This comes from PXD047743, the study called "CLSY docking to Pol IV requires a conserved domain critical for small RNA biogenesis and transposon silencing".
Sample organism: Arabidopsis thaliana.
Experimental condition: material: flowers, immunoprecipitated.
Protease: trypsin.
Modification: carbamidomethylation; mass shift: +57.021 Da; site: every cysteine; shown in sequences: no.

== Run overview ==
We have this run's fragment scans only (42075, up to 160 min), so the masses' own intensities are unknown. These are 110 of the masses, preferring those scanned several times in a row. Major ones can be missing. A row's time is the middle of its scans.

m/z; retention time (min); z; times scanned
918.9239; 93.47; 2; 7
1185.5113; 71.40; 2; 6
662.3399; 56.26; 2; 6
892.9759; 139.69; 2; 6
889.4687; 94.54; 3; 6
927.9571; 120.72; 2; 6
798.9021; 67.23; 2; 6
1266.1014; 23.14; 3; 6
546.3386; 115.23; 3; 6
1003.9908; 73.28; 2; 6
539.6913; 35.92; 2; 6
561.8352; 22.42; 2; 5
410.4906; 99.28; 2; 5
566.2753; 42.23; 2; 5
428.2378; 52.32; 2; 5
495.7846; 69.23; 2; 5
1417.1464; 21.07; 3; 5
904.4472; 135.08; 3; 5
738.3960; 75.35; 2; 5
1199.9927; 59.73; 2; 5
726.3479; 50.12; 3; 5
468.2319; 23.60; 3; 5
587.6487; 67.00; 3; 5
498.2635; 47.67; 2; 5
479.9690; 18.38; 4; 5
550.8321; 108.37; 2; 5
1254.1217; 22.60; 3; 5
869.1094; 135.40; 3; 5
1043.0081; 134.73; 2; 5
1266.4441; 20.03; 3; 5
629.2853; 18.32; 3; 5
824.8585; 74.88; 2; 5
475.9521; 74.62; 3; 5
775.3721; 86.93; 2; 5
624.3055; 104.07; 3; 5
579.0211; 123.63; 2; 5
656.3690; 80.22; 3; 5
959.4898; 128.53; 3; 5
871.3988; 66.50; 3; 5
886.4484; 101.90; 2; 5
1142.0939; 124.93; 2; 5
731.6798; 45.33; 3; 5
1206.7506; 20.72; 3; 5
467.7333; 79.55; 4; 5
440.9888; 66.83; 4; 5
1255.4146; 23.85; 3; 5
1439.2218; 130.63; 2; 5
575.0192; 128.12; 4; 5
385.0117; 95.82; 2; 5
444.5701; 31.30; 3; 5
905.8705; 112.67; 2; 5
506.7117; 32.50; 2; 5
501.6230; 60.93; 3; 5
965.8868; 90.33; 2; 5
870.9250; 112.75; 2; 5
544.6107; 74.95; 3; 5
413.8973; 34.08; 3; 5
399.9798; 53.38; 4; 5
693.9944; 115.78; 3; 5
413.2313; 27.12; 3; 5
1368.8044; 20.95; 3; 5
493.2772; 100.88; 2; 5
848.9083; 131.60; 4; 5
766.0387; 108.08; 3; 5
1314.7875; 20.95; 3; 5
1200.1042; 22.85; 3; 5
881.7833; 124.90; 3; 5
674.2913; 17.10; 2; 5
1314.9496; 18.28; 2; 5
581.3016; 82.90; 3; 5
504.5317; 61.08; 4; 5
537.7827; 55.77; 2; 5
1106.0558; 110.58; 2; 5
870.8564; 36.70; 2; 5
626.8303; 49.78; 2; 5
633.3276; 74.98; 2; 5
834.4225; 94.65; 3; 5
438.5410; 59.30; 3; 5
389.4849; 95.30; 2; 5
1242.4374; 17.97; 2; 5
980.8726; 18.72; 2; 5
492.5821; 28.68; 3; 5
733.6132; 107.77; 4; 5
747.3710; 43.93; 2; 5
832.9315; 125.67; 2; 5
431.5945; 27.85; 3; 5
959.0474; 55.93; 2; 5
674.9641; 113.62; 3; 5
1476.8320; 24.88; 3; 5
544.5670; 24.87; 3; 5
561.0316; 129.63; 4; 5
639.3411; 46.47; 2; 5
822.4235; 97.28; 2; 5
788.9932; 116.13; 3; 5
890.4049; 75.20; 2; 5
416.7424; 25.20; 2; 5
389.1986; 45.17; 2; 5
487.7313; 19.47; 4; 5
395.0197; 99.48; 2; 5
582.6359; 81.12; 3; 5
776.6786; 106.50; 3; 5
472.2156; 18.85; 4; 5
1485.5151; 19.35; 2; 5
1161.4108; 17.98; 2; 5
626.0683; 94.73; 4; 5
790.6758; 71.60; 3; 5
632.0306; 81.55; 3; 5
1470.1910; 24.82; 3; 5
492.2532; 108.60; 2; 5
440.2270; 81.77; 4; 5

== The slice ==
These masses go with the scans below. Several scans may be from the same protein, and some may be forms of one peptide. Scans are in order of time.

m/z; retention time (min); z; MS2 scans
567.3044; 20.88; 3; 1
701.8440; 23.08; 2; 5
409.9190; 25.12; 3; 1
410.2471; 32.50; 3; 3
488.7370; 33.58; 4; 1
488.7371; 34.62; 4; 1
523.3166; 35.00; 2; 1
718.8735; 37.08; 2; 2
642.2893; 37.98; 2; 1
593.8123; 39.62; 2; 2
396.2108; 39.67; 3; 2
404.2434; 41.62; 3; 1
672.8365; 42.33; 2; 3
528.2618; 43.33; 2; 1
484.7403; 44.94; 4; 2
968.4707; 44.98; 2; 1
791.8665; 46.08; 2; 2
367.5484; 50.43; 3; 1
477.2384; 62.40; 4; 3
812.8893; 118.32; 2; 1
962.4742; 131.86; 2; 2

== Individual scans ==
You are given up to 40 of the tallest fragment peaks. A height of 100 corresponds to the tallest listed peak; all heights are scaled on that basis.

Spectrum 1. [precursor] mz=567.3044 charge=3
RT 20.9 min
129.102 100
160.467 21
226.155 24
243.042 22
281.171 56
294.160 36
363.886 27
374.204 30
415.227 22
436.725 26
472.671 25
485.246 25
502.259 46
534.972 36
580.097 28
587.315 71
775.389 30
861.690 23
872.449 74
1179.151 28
Possible identities: {"SSAKQPKTPSTPAAGGSK": 0.90}
Protein: Nucleolin 1 (NUCL1, Q9FVQ1)
Assigned peaks: 129.102 is y1-H2O; 226.155 is internal-PK; 294.160 is y7²⁺; 374.204 is b4; 415.227 is internal-SAKQ; 436.725 is y10²⁺; 502.259 is b5; 587.315 is y7; 775.389 is y9; 872.449 is y10

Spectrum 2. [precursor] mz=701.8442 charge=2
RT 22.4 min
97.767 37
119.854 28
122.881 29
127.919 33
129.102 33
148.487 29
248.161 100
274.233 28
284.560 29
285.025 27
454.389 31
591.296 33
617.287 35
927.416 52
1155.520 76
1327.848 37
Possible identities: {"GKREPEDDIDTK": 0.90}
Protein: Nucleolin 1 (NUCL1, Q9FVQ1)
Assigned peaks: 129.102 is y1-H2O; 248.161 is y2; 591.296 is y5; 927.416 is b8; 1155.520 is b10

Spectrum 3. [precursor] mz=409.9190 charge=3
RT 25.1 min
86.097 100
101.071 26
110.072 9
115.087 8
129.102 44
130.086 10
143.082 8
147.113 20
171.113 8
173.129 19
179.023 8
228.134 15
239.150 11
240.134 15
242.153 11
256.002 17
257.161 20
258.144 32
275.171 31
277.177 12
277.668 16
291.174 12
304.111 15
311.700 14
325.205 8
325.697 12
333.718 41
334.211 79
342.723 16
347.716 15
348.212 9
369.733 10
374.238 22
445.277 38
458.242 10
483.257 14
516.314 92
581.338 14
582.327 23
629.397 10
Possible identities: {"QKKDVIAAVQK": 0.99}
Protein: Nucleolin 1 (NUCL1, Q9FVQ1)
Assigned peaks: 86.097 is Imm-L/I; 101.071 is a1; 115.087 is internal-AA-CO; 129.102 is y1-H2O; 130.086 is y1-NH3; 143.082 is internal-AA; 147.113 is y1; 171.113 is internal-AV; 228.134 is internal-VQ; 239.150 is b2-H2O; 240.134 is b2-NH3; 257.161 is b2; 258.144 is y2-NH3; 275.171 is y2; 291.174 is b5-H2O²⁺; 347.716 is b6-H2O²⁺; 348.212 is b6-NH3²⁺; 374.238 is y3; 445.277 is y4; 483.257 is b4-NH3; 516.314 is y5; 581.338 is b5-H2O; 582.327 is b5-NH3; 629.397 is y6

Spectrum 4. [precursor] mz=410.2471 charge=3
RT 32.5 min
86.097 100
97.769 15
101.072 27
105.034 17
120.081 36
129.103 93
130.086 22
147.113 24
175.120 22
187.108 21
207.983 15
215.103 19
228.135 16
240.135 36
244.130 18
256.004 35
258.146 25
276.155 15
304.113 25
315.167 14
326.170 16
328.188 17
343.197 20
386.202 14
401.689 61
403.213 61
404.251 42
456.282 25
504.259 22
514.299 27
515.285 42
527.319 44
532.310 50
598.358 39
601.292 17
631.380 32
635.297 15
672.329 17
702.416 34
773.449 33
Possible identities: {"KDVIAAVQKEK": 0.99}
Protein: Nucleolin 1 (NUCL1, Q9FVQ1)
Assigned peaks: 86.097 is Imm-L/I; 101.072 is Imm-Q; 129.103 is y1-H2O; 130.086 is y1-NH3; 147.113 is y1; 187.108 is internal-DV-CO; 215.103 is internal-DV; 228.135 is internal-VQ; 244.130 is b2; 258.146 is y2-H2O; 276.155 is y2; 326.170 is b3-NH3; 328.188 is internal-DVI; 343.197 is b3; 386.202 is internal-QKE; 404.251 is y3; 456.282 is b4; 514.299 is y4-H2O; 515.285 is y4-NH3; 527.319 is b5; 532.310 is y4; 598.358 is b6; 631.380 is y5; 702.416 is y6; 773.449 is y7

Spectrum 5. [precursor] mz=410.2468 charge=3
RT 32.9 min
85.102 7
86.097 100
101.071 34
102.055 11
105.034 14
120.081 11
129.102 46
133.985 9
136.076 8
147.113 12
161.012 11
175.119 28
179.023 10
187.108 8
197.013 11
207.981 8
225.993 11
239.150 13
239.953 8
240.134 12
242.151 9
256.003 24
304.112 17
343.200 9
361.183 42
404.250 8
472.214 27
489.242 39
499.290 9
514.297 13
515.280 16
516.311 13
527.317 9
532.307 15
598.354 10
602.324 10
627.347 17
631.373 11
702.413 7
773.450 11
The same precursor as scan 4 and at about the same time. Recurring here: scan 4's b5, b6, y1, y3, y4, y5, y6 and y7.
Possible identities: {"KDVIAAVQKEK": 0.99}
Protein: Nucleolin 1 (NUCL1, Q9FVQ1)
Assigned peaks: 86.097 is Imm-L/I; 101.071 is Imm-Q; 102.055 is Imm-E; 129.102 is y1-H2O; 147.113 is y1; 242.151 is internal-AAV; 343.200 is b3; 404.250 is y3; 514.297 is y4-H2O; 515.280 is y4-NH3; 527.317 is b5; 532.307 is y4; 598.354 is b6; 631.373 is y5; 702.413 is y6; 773.450 is y7
Likely interfering peptide: KQLEQLQGER/3 at m/z 410.23, with 175.119 is y1; 361.183 is y3; 489.242 is y4; 499.290 is b4; 602.324 is y5; 627.347 is b5

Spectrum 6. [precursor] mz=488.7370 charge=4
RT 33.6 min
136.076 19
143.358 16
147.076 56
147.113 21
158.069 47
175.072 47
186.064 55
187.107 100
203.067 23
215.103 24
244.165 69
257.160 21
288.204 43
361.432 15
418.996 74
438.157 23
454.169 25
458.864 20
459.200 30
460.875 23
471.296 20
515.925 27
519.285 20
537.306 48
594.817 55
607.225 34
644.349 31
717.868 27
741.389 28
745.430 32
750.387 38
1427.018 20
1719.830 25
Possible identities: {"SSDVEM[Oxidation]VDAEKSSAKQPK": 0.90}
Protein: Nucleolin 1 (NUCL1, Q9FVQ1)
Assigned peaks: 147.076 is a2; 147.113 is y1; 175.072 is b2; 244.165 is y2; 537.306 is y10²⁺; 594.817 is y11²⁺; 644.349 is y12²⁺; 717.868 is y13²⁺; 745.430 is y7

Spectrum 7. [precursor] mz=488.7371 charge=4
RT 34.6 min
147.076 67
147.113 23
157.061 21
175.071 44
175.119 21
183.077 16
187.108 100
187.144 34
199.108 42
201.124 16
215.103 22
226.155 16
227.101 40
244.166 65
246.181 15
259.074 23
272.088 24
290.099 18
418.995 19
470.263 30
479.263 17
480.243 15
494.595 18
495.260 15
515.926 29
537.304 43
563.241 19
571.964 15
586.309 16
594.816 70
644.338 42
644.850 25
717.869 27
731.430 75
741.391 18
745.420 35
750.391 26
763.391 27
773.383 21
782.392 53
The same precursor as scan 6. The peaks in common include scan 6's b2, y1, y2, y7, y10²⁺, y11²⁺ and y13²⁺.
Possible identities: {"SSDVEM[Oxidation]VDAEKSSAKQPK": 0.99}
Protein: Nucleolin 1 (NUCL1, Q9FVQ1)
Assigned peaks: 147.076 is a2; 147.113 is y1; 157.061 is b2-H2O; 175.071 is b2; 187.108 is internal-DV-CO; 215.103 is internal-DV; 226.155 is y2-H2O; 244.166 is y2; 272.088 is b3-H2O; 290.099 is b3; 537.304 is y10²⁺; 586.309 is y11-NH3²⁺; 594.816 is y11²⁺; 717.869 is y13²⁺; 745.420 is y7; 750.391 is y14-CH4SO²⁺; 773.383 is y14-H2O²⁺; 782.392 is y14²⁺

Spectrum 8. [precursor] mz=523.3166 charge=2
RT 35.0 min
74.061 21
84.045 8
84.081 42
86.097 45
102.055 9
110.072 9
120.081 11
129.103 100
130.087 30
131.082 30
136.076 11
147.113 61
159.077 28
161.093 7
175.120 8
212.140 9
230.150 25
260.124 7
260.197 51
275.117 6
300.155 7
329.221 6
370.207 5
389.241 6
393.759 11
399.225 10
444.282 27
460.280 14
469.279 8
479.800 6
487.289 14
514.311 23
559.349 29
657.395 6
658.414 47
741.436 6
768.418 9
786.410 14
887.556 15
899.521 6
Possible identities: {"SATKVVAEIK": 0.99}
Protein: Nucleolin 1 (NUCL1, Q9FVQ1)
Assigned peaks: 74.061 is Imm-T; 84.045 is Imm-E-H2O; 84.081 is Imm-K-NH3; 86.097 is Imm-L/I; 102.055 is Imm-E; 129.103 is y1-H2O; 130.087 is y1-NH3; 131.082 is a2; 147.113 is y1; 159.077 is b2; 212.140 is internal-TK-H2O; 230.150 is internal-TK; 260.124 is b3; 260.197 is y2; 300.155 is internal-VAE; 329.221 is internal-TKV; 370.207 is b4-H2O; 389.241 is y3; 393.759 is y7²⁺; 399.225 is internal-VVAE; 444.282 is y8²⁺; 460.280 is y4; 469.279 is b5-H2O; 479.800 is y9²⁺; 487.289 is b5; 514.311 is precursor-H2O²⁺; 559.349 is y5; 657.395 is b7; 658.414 is y6; 887.556 is y8; 899.521 is b9

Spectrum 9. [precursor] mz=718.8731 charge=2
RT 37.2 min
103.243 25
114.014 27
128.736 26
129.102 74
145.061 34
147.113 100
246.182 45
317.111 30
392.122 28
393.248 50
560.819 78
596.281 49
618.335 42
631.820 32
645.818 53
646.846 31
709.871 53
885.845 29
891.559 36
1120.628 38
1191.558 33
Possible identities: {"SGGDGGDEKKIFVK": 0.99}
Protein: Nucleolin 1 (NUCL1, Q9FVQ1)
Assigned peaks: 129.102 is y1-H2O; 145.061 is b2; 147.113 is y1; 246.182 is y2; 317.111 is b4; 393.248 is y3; 560.819 is y10²⁺; 596.281 is b12²⁺; 618.335 is y11²⁺; 645.818 is b13²⁺; 646.846 is y12²⁺; 709.871 is precursor-H2O²⁺; 891.559 is y7; 1120.628 is y10; 1191.558 is b12

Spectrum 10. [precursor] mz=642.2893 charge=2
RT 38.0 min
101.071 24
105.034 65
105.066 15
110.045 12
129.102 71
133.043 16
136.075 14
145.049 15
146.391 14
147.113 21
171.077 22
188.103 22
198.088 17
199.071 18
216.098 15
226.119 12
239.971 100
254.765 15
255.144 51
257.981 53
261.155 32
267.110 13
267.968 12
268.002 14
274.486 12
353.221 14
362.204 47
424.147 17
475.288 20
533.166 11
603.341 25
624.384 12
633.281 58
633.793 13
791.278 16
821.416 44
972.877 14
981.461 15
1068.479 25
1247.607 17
Possible identities: {"QSSCSMQLTNK": 0.99}
Protein: Vesicle-associated protein 1-3 (PVA13, Q84WW5)
Assigned peaks: 101.071 is a1; 129.102 is y1-H2O; 133.043 is Imm-C(cam); 147.113 is y1; 188.103 is a2; 198.088 is b2-H2O; 199.071 is b2-NH3; 216.098 is b2; 261.155 is y2; 362.204 is y3; 475.288 is y4; 533.166 is b5-NH3; 603.341 is y5; 633.281 is precursor-H2O²⁺; 791.278 is b7-H2O; 821.416 is y7; 981.461 is y8; 1068.479 is y9

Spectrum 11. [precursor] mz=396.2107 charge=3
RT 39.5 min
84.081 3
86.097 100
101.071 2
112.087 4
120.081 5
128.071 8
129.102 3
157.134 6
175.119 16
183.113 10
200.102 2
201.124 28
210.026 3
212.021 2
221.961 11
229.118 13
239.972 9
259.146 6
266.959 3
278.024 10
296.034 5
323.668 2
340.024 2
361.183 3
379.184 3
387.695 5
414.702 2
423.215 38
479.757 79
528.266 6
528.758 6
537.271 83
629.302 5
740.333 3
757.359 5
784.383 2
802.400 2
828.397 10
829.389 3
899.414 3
Possible identities: {"LDIAQERGER": 0.99}
Protein: Nucleolin 1 (NUCL1, Q9FVQ1)
Assigned peaks: 86.097 is Imm-L/I; 101.071 is Imm-Q; 112.087 is Imm-R-NH3; 175.119 is y1; 200.102 is internal-AQ; 201.124 is a2; 229.118 is b2; 259.146 is y4²⁺; 323.668 is y5²⁺; 361.183 is y3; 379.184 is y6-NH3²⁺; 387.695 is y6²⁺; 414.702 is y7-NH3²⁺; 423.215 is y7²⁺; 479.757 is y8²⁺; 528.266 is y9-H2O²⁺; 528.758 is y9-NH3²⁺; 537.271 is y9²⁺; 629.302 is y5-NH3; 757.359 is y6-NH3; 828.397 is y7-NH3

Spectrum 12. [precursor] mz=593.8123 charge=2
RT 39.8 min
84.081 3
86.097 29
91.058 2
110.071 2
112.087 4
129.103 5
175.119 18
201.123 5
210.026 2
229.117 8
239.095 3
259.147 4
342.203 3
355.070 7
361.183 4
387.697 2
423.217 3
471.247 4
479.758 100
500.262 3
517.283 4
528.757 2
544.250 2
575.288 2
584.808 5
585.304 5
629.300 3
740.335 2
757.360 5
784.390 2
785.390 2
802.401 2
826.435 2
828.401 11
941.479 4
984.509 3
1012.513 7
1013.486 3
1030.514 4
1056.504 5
The same neutral mass as scan 11, at another charge and at about the same time. Shared peaks include scan 11's b2, y1, y3, y6²⁺, y7²⁺ and y8²⁺.
Possible identities: {"LDIAQERGER": 0.99}
Protein: Nucleolin 1 (NUCL1, Q9FVQ1)
Assigned peaks: 86.097 is Imm-L/I; 112.087 is Imm-R-NH3; 175.119 is y1; 201.123 is a2; 229.117 is b2; 342.203 is b3; 361.183 is y3; 387.697 is y6²⁺; 423.217 is y7²⁺; 471.247 is y8-NH3²⁺; 479.758 is y8²⁺; 500.262 is y4-NH3; 517.283 is y4; 528.757 is y9-NH3²⁺; 584.808 is precursor-H2O²⁺; 585.304 is precursor-NH3²⁺; 629.300 is y5-NH3; 757.360 is y6-NH3; 826.435 is b7; 828.401 is y7-NH3; 941.479 is y8-NH3; 984.509 is a9; 1012.513 is b9; 1056.504 is y9-NH3

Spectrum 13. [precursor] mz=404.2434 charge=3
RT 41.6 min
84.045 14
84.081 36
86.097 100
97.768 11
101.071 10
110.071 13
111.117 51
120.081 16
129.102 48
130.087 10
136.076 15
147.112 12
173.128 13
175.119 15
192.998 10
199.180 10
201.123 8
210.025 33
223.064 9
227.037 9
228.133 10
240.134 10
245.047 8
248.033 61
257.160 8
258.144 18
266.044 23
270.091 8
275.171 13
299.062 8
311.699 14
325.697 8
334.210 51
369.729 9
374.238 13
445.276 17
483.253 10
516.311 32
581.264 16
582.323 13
Against scan 3, this peptide measures about 17.03 Da lighter. The peaks in common include that scan's y1, y2, y3, y4 and y5. Shifted by that mass: that scan's b2 to 240.134.
Possible identities: {"[Gln->pyro-Glu]-QKKDVIAAVQK": 0.99}
Protein: Nucleolin 1 (NUCL1, Q9FVQ1)
Assigned peaks: 84.045 is a1; 84.081 is Imm-K-NH3; 86.097 is Imm-L/I; 101.071 is Imm-Q; 129.102 is y1-H2O; 130.087 is y1-NH3; 147.112 is y1; 240.134 is b2; 257.160 is y2-H2O; 258.144 is y2-NH3; 275.171 is y2; 374.238 is y3; 445.276 is y4; 483.253 is b4; 516.311 is y5; 582.323 is b5

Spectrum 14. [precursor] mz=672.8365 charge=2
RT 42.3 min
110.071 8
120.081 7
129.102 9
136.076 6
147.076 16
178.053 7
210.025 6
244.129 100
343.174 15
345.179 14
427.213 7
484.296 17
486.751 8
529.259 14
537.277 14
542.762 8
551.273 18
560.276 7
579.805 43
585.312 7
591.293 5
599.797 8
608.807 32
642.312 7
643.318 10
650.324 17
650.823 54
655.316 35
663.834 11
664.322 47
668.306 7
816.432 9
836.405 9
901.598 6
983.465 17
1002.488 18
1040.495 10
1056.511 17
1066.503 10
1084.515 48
Possible identities: {"GERGERPAFTPQ": 0.99}
Protein: Nucleolin 1 (NUCL1, Q9FVQ1)
Assigned peaks: 120.081 is Imm-F; 147.076 is y1; 244.129 is y2; 343.174 is b3; 345.179 is y3; 427.213 is b8²⁺; 542.762 is b10-NH3²⁺; 551.273 is b10²⁺; 579.805 is y10²⁺; 591.293 is b11-NH3²⁺; 599.797 is b11²⁺; 643.318 is y6-NH3; 663.834 is precursor-H2O²⁺; 664.322 is precursor-NH3²⁺; 668.306 is b6-NH3; 816.432 is y7; 836.405 is b8-NH3; 983.465 is b9-NH3; 1002.488 is y9; 1084.515 is b10-NH3

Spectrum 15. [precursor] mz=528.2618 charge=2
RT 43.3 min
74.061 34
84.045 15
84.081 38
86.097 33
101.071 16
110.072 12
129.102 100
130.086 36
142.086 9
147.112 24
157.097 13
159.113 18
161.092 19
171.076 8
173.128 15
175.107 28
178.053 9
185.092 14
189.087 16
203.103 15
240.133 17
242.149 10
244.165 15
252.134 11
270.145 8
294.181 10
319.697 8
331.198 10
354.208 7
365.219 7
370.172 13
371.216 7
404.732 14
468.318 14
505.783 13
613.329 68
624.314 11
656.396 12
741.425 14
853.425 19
Possible identities: {"TTTQCVAFK": 0.99}
Protein: Vesicle-associated protein 1-3 (PVA13, Q84WW5)
Assigned peaks: 74.061 is a1; 84.045 is Imm-Q-NH3; 84.081 is Imm-K-NH3; 101.071 is Imm-Q; 129.102 is y1-H2O; 130.086 is y1-NH3; 147.112 is y1; 175.107 is a2; 185.092 is b2-H2O; 203.103 is b2; 294.181 is y2; 365.219 is y3; 624.314 is y5; 853.425 is y7

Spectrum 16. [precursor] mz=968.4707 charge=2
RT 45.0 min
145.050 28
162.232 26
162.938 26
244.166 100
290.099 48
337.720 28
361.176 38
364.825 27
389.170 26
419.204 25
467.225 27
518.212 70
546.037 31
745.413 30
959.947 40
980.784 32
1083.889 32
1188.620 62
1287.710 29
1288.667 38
Relative to scan 7, the neutral mass is about 15.99 Da lighter. Shared peaks include scan 7's b3, y2 and y7.
Possible identities: {"SSDVEMVDAEKSSAKQPK": 0.90}
Protein: Nucleolin 1 (NUCL1, Q9FVQ1)
Assigned peaks: 244.166 is y2; 290.099 is b3; 389.170 is b4; 518.212 is b5; 745.413 is y7; 959.947 is precursor-NH3²⁺; 1188.620 is y11; 1287.710 is y12

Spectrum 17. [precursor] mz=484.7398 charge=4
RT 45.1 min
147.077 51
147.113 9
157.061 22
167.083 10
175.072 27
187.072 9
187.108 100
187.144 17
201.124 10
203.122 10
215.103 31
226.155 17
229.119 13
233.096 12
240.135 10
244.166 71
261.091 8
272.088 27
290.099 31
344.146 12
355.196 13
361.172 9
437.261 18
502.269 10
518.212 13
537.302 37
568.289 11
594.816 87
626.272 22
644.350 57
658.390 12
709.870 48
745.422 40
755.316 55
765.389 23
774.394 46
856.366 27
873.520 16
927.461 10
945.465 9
Same neutral mass as scan 16, at another charge and at about the same time. Recurring here: that scan's b3, b5, y2 and y7.
Possible identities: {"SSDVEMVDAEKSSAKQPK": 0.99}
Protein: Nucleolin 1 (NUCL1, Q9FVQ1)
Assigned peaks: 147.077 is a2; 147.113 is y1; 157.061 is b2-H2O; 175.072 is b2; 187.072 is internal-DA; 187.108 is internal-DV-CO; 201.124 is internal-VE-CO; 215.103 is internal-DV; 226.155 is y2-H2O; 229.119 is internal-VE; 233.096 is internal-EM-CO; 244.166 is y2; 261.091 is internal-EM; 272.088 is b3-H2O; 290.099 is b3; 344.146 is internal-DVE; 355.196 is y3-NH3; 437.261 is y8²⁺; 518.212 is b5; 537.302 is y10²⁺; 594.816 is y11²⁺; 644.350 is y12²⁺; 658.390 is y6; 709.870 is y13²⁺; 745.422 is y7; 765.389 is y14-H2O²⁺; 774.394 is y14²⁺; 873.520 is y8

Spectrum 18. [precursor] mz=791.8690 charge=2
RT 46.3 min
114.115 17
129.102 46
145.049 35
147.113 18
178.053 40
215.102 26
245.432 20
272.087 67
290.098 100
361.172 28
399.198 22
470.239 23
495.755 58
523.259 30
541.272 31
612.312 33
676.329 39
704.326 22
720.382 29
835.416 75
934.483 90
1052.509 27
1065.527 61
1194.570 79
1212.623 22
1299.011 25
Possible identities: {"SSDVEMVDAEKSSAK": 0.99}
Protein: Nucleolin 1 (NUCL1, Q9FVQ1)
Assigned peaks: 129.102 is y1-H2O; 147.113 is y1; 215.102 is internal-DV; 272.087 is b3-H2O; 290.098 is b3; 720.382 is y7; 835.416 is y8; 934.483 is y9; 1065.527 is y10; 1194.570 is y11

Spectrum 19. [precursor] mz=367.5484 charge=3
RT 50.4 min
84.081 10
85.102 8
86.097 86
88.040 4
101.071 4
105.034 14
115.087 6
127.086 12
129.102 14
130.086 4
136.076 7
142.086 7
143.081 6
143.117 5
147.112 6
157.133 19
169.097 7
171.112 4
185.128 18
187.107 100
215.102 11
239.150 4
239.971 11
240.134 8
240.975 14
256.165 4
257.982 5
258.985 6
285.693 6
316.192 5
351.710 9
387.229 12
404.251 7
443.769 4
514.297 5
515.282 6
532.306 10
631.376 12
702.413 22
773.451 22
Compared with scan 5, this peptide measures about 128.10 Da lighter. The peaks in common include that scan's y1, y3, y4, y5, y6 and y7. Shifted by that mass: scan 5's b3 to 215.102 (b2 here).
Possible identities: {"DVIAAVQKEK": 0.99}
Protein: Nucleolin 1 (NUCL1, Q9FVQ1)
Assigned peaks: 84.081 is Imm-K-NH3; 86.097 is Imm-L/I; 88.040 is a1; 101.071 is Imm-Q; 115.087 is internal-AA-CO; 129.102 is y1-H2O; 130.086 is y1-NH3; 143.081 is internal-AA; 143.117 is internal-AV-CO; 147.112 is y1; 157.133 is internal-IA-CO; 171.112 is internal-AV; 185.128 is internal-IA; 187.107 is a2; 215.102 is b2; 256.165 is internal-IAA; 316.192 is y5²⁺; 351.710 is y6²⁺; 387.229 is y7²⁺; 404.251 is y3; 443.769 is y8²⁺; 514.297 is y4-H2O; 515.282 is y4-NH3; 532.306 is y4; 631.376 is y5; 702.413 is y6; 773.451 is y7

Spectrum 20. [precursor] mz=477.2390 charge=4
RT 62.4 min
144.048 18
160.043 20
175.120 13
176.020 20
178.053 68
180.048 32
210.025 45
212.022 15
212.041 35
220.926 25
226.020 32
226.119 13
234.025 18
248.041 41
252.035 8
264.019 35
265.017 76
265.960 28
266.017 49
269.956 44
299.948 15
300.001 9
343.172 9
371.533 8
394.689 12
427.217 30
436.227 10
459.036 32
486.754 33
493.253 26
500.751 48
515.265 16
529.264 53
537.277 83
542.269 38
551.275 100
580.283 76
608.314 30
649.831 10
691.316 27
Relative to scan 14, this peptide measures about 561.27 Da heavier. Shared peaks include that scan's b3, b8²⁺ and b10²⁺.
Possible identities: {"GERGERPAFTPQSGNFR": 0.99}
Protein: Nucleolin 1 (NUCL1, Q9FVQ1)
Assigned peaks: 175.120 is y1; 343.172 is b3; 394.689 is y7-NH3²⁺; 427.217 is b8²⁺; 436.227 is y3; 493.253 is y4; 500.751 is b9²⁺; 542.269 is b10-H2O²⁺; 551.275 is b10²⁺; 580.283 is y5; 691.316 is y6-NH3

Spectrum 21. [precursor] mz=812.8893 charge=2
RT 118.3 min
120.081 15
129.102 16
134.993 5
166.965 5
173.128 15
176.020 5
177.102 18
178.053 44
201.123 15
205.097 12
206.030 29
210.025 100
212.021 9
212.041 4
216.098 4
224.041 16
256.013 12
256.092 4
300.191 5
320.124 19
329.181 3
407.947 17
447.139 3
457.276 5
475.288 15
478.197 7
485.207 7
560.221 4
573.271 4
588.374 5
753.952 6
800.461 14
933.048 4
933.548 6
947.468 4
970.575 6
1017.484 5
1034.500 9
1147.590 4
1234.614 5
Possible identities: {"GFDASLSEDDIKNTL": 0.99}
Protein: Nucleolin 1 (NUCL1, Q9FVQ1)
Assigned peaks: 120.081 is Imm-F; 177.102 is a2; 205.097 is b2; 320.124 is b3; 329.181 is y3-H2O; 447.139 is internal-SEDD; 457.276 is y4-H2O; 475.288 is y4; 478.197 is b5; 573.271 is b6-H2O; 588.374 is y5; 947.468 is y8; 1017.484 is y9-NH3; 1034.500 is y9; 1147.590 is y10; 1234.614 is y11

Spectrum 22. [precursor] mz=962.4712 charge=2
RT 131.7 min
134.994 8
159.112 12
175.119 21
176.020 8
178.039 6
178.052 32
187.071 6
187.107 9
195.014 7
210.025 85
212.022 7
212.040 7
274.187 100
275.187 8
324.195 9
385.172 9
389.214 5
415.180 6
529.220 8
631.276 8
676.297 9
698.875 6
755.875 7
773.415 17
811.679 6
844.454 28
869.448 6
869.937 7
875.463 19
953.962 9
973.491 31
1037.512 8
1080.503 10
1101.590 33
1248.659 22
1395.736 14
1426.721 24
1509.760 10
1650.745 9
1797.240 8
Possible identities: {"ADVENFFKEAGEVVDVR": 0.90}
Protein: Nucleolin 1 (NUCL1, Q9FVQ1)
Assigned peaks: 175.119 is y1; 187.071 is b2; 274.187 is y2; 389.214 is y3; 415.180 is b4; 529.220 is b5; 676.297 is b6; 773.415 is y7; 844.454 is y8; 869.448 is y15²⁺; 953.962 is precursor-NH3²⁺; 973.491 is y9; 1080.503 is b9; 1101.590 is y10; 1248.659 is y11; 1395.736 is y12; 1509.760 is y13; 1650.745 is b15

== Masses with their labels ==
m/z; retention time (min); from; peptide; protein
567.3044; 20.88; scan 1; SSAKQPKTPSTPAAGGSK; NUCL1
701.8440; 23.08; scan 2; GKREPEDDIDTK; NUCL1
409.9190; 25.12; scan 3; QKKDVIAAVQK; NUCL1
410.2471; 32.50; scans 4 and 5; KDVIAAVQKEK; NUCL1
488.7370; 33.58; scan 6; SSDVEM[Oxidation]VDAEKSSAKQPK; NUCL1
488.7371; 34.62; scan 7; SSDVEM[Oxidation]VDAEKSSAKQPK; NUCL1
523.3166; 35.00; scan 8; SATKVVAEIK; NUCL1
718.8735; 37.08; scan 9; SGGDGGDEKKIFVK; NUCL1
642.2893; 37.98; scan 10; QSSCSMQLTNK; PVA13
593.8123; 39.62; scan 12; LDIAQERGER; NUCL1
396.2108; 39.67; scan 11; LDIAQERGER; NUCL1
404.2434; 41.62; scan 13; [Gln->pyro-Glu]-QKKDVIAAVQK; NUCL1
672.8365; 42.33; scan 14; GERGERPAFTPQ; NUCL1
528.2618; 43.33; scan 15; TTTQCVAFK; PVA13
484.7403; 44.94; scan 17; SSDVEMVDAEKSSAKQPK; NUCL1
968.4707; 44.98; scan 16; SSDVEMVDAEKSSAKQPK; NUCL1
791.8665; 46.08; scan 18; SSDVEMVDAEKSSAK; NUCL1
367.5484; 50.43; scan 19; DVIAAVQKEK; NUCL1
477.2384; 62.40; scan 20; GERGERPAFTPQSGNFR; NUCL1
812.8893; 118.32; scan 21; GFDASLSEDDIKNTL; NUCL1
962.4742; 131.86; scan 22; ADVENFFKEAGEVVDVR; NUCL1

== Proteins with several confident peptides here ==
- Scans 1, 2, 3, 4, 5, 6, 7, 8, 9, 11, 12, 13, 14, 16, 17, 18, 19, 20, 21 and 22: 14 peptides of Nucleolin 1 (NUCL1, Q9FVQ1). These scans cover residues 6-15, 23-34, 40-52, 269-297, 311-327 and 369-421 of its 557 residues.
- Scans 10 and 15: 2 peptides of Vesicle-associated protein 1-3 (PVA13, Q84WW5). These scans cover residues 23-42 of its 239 residues.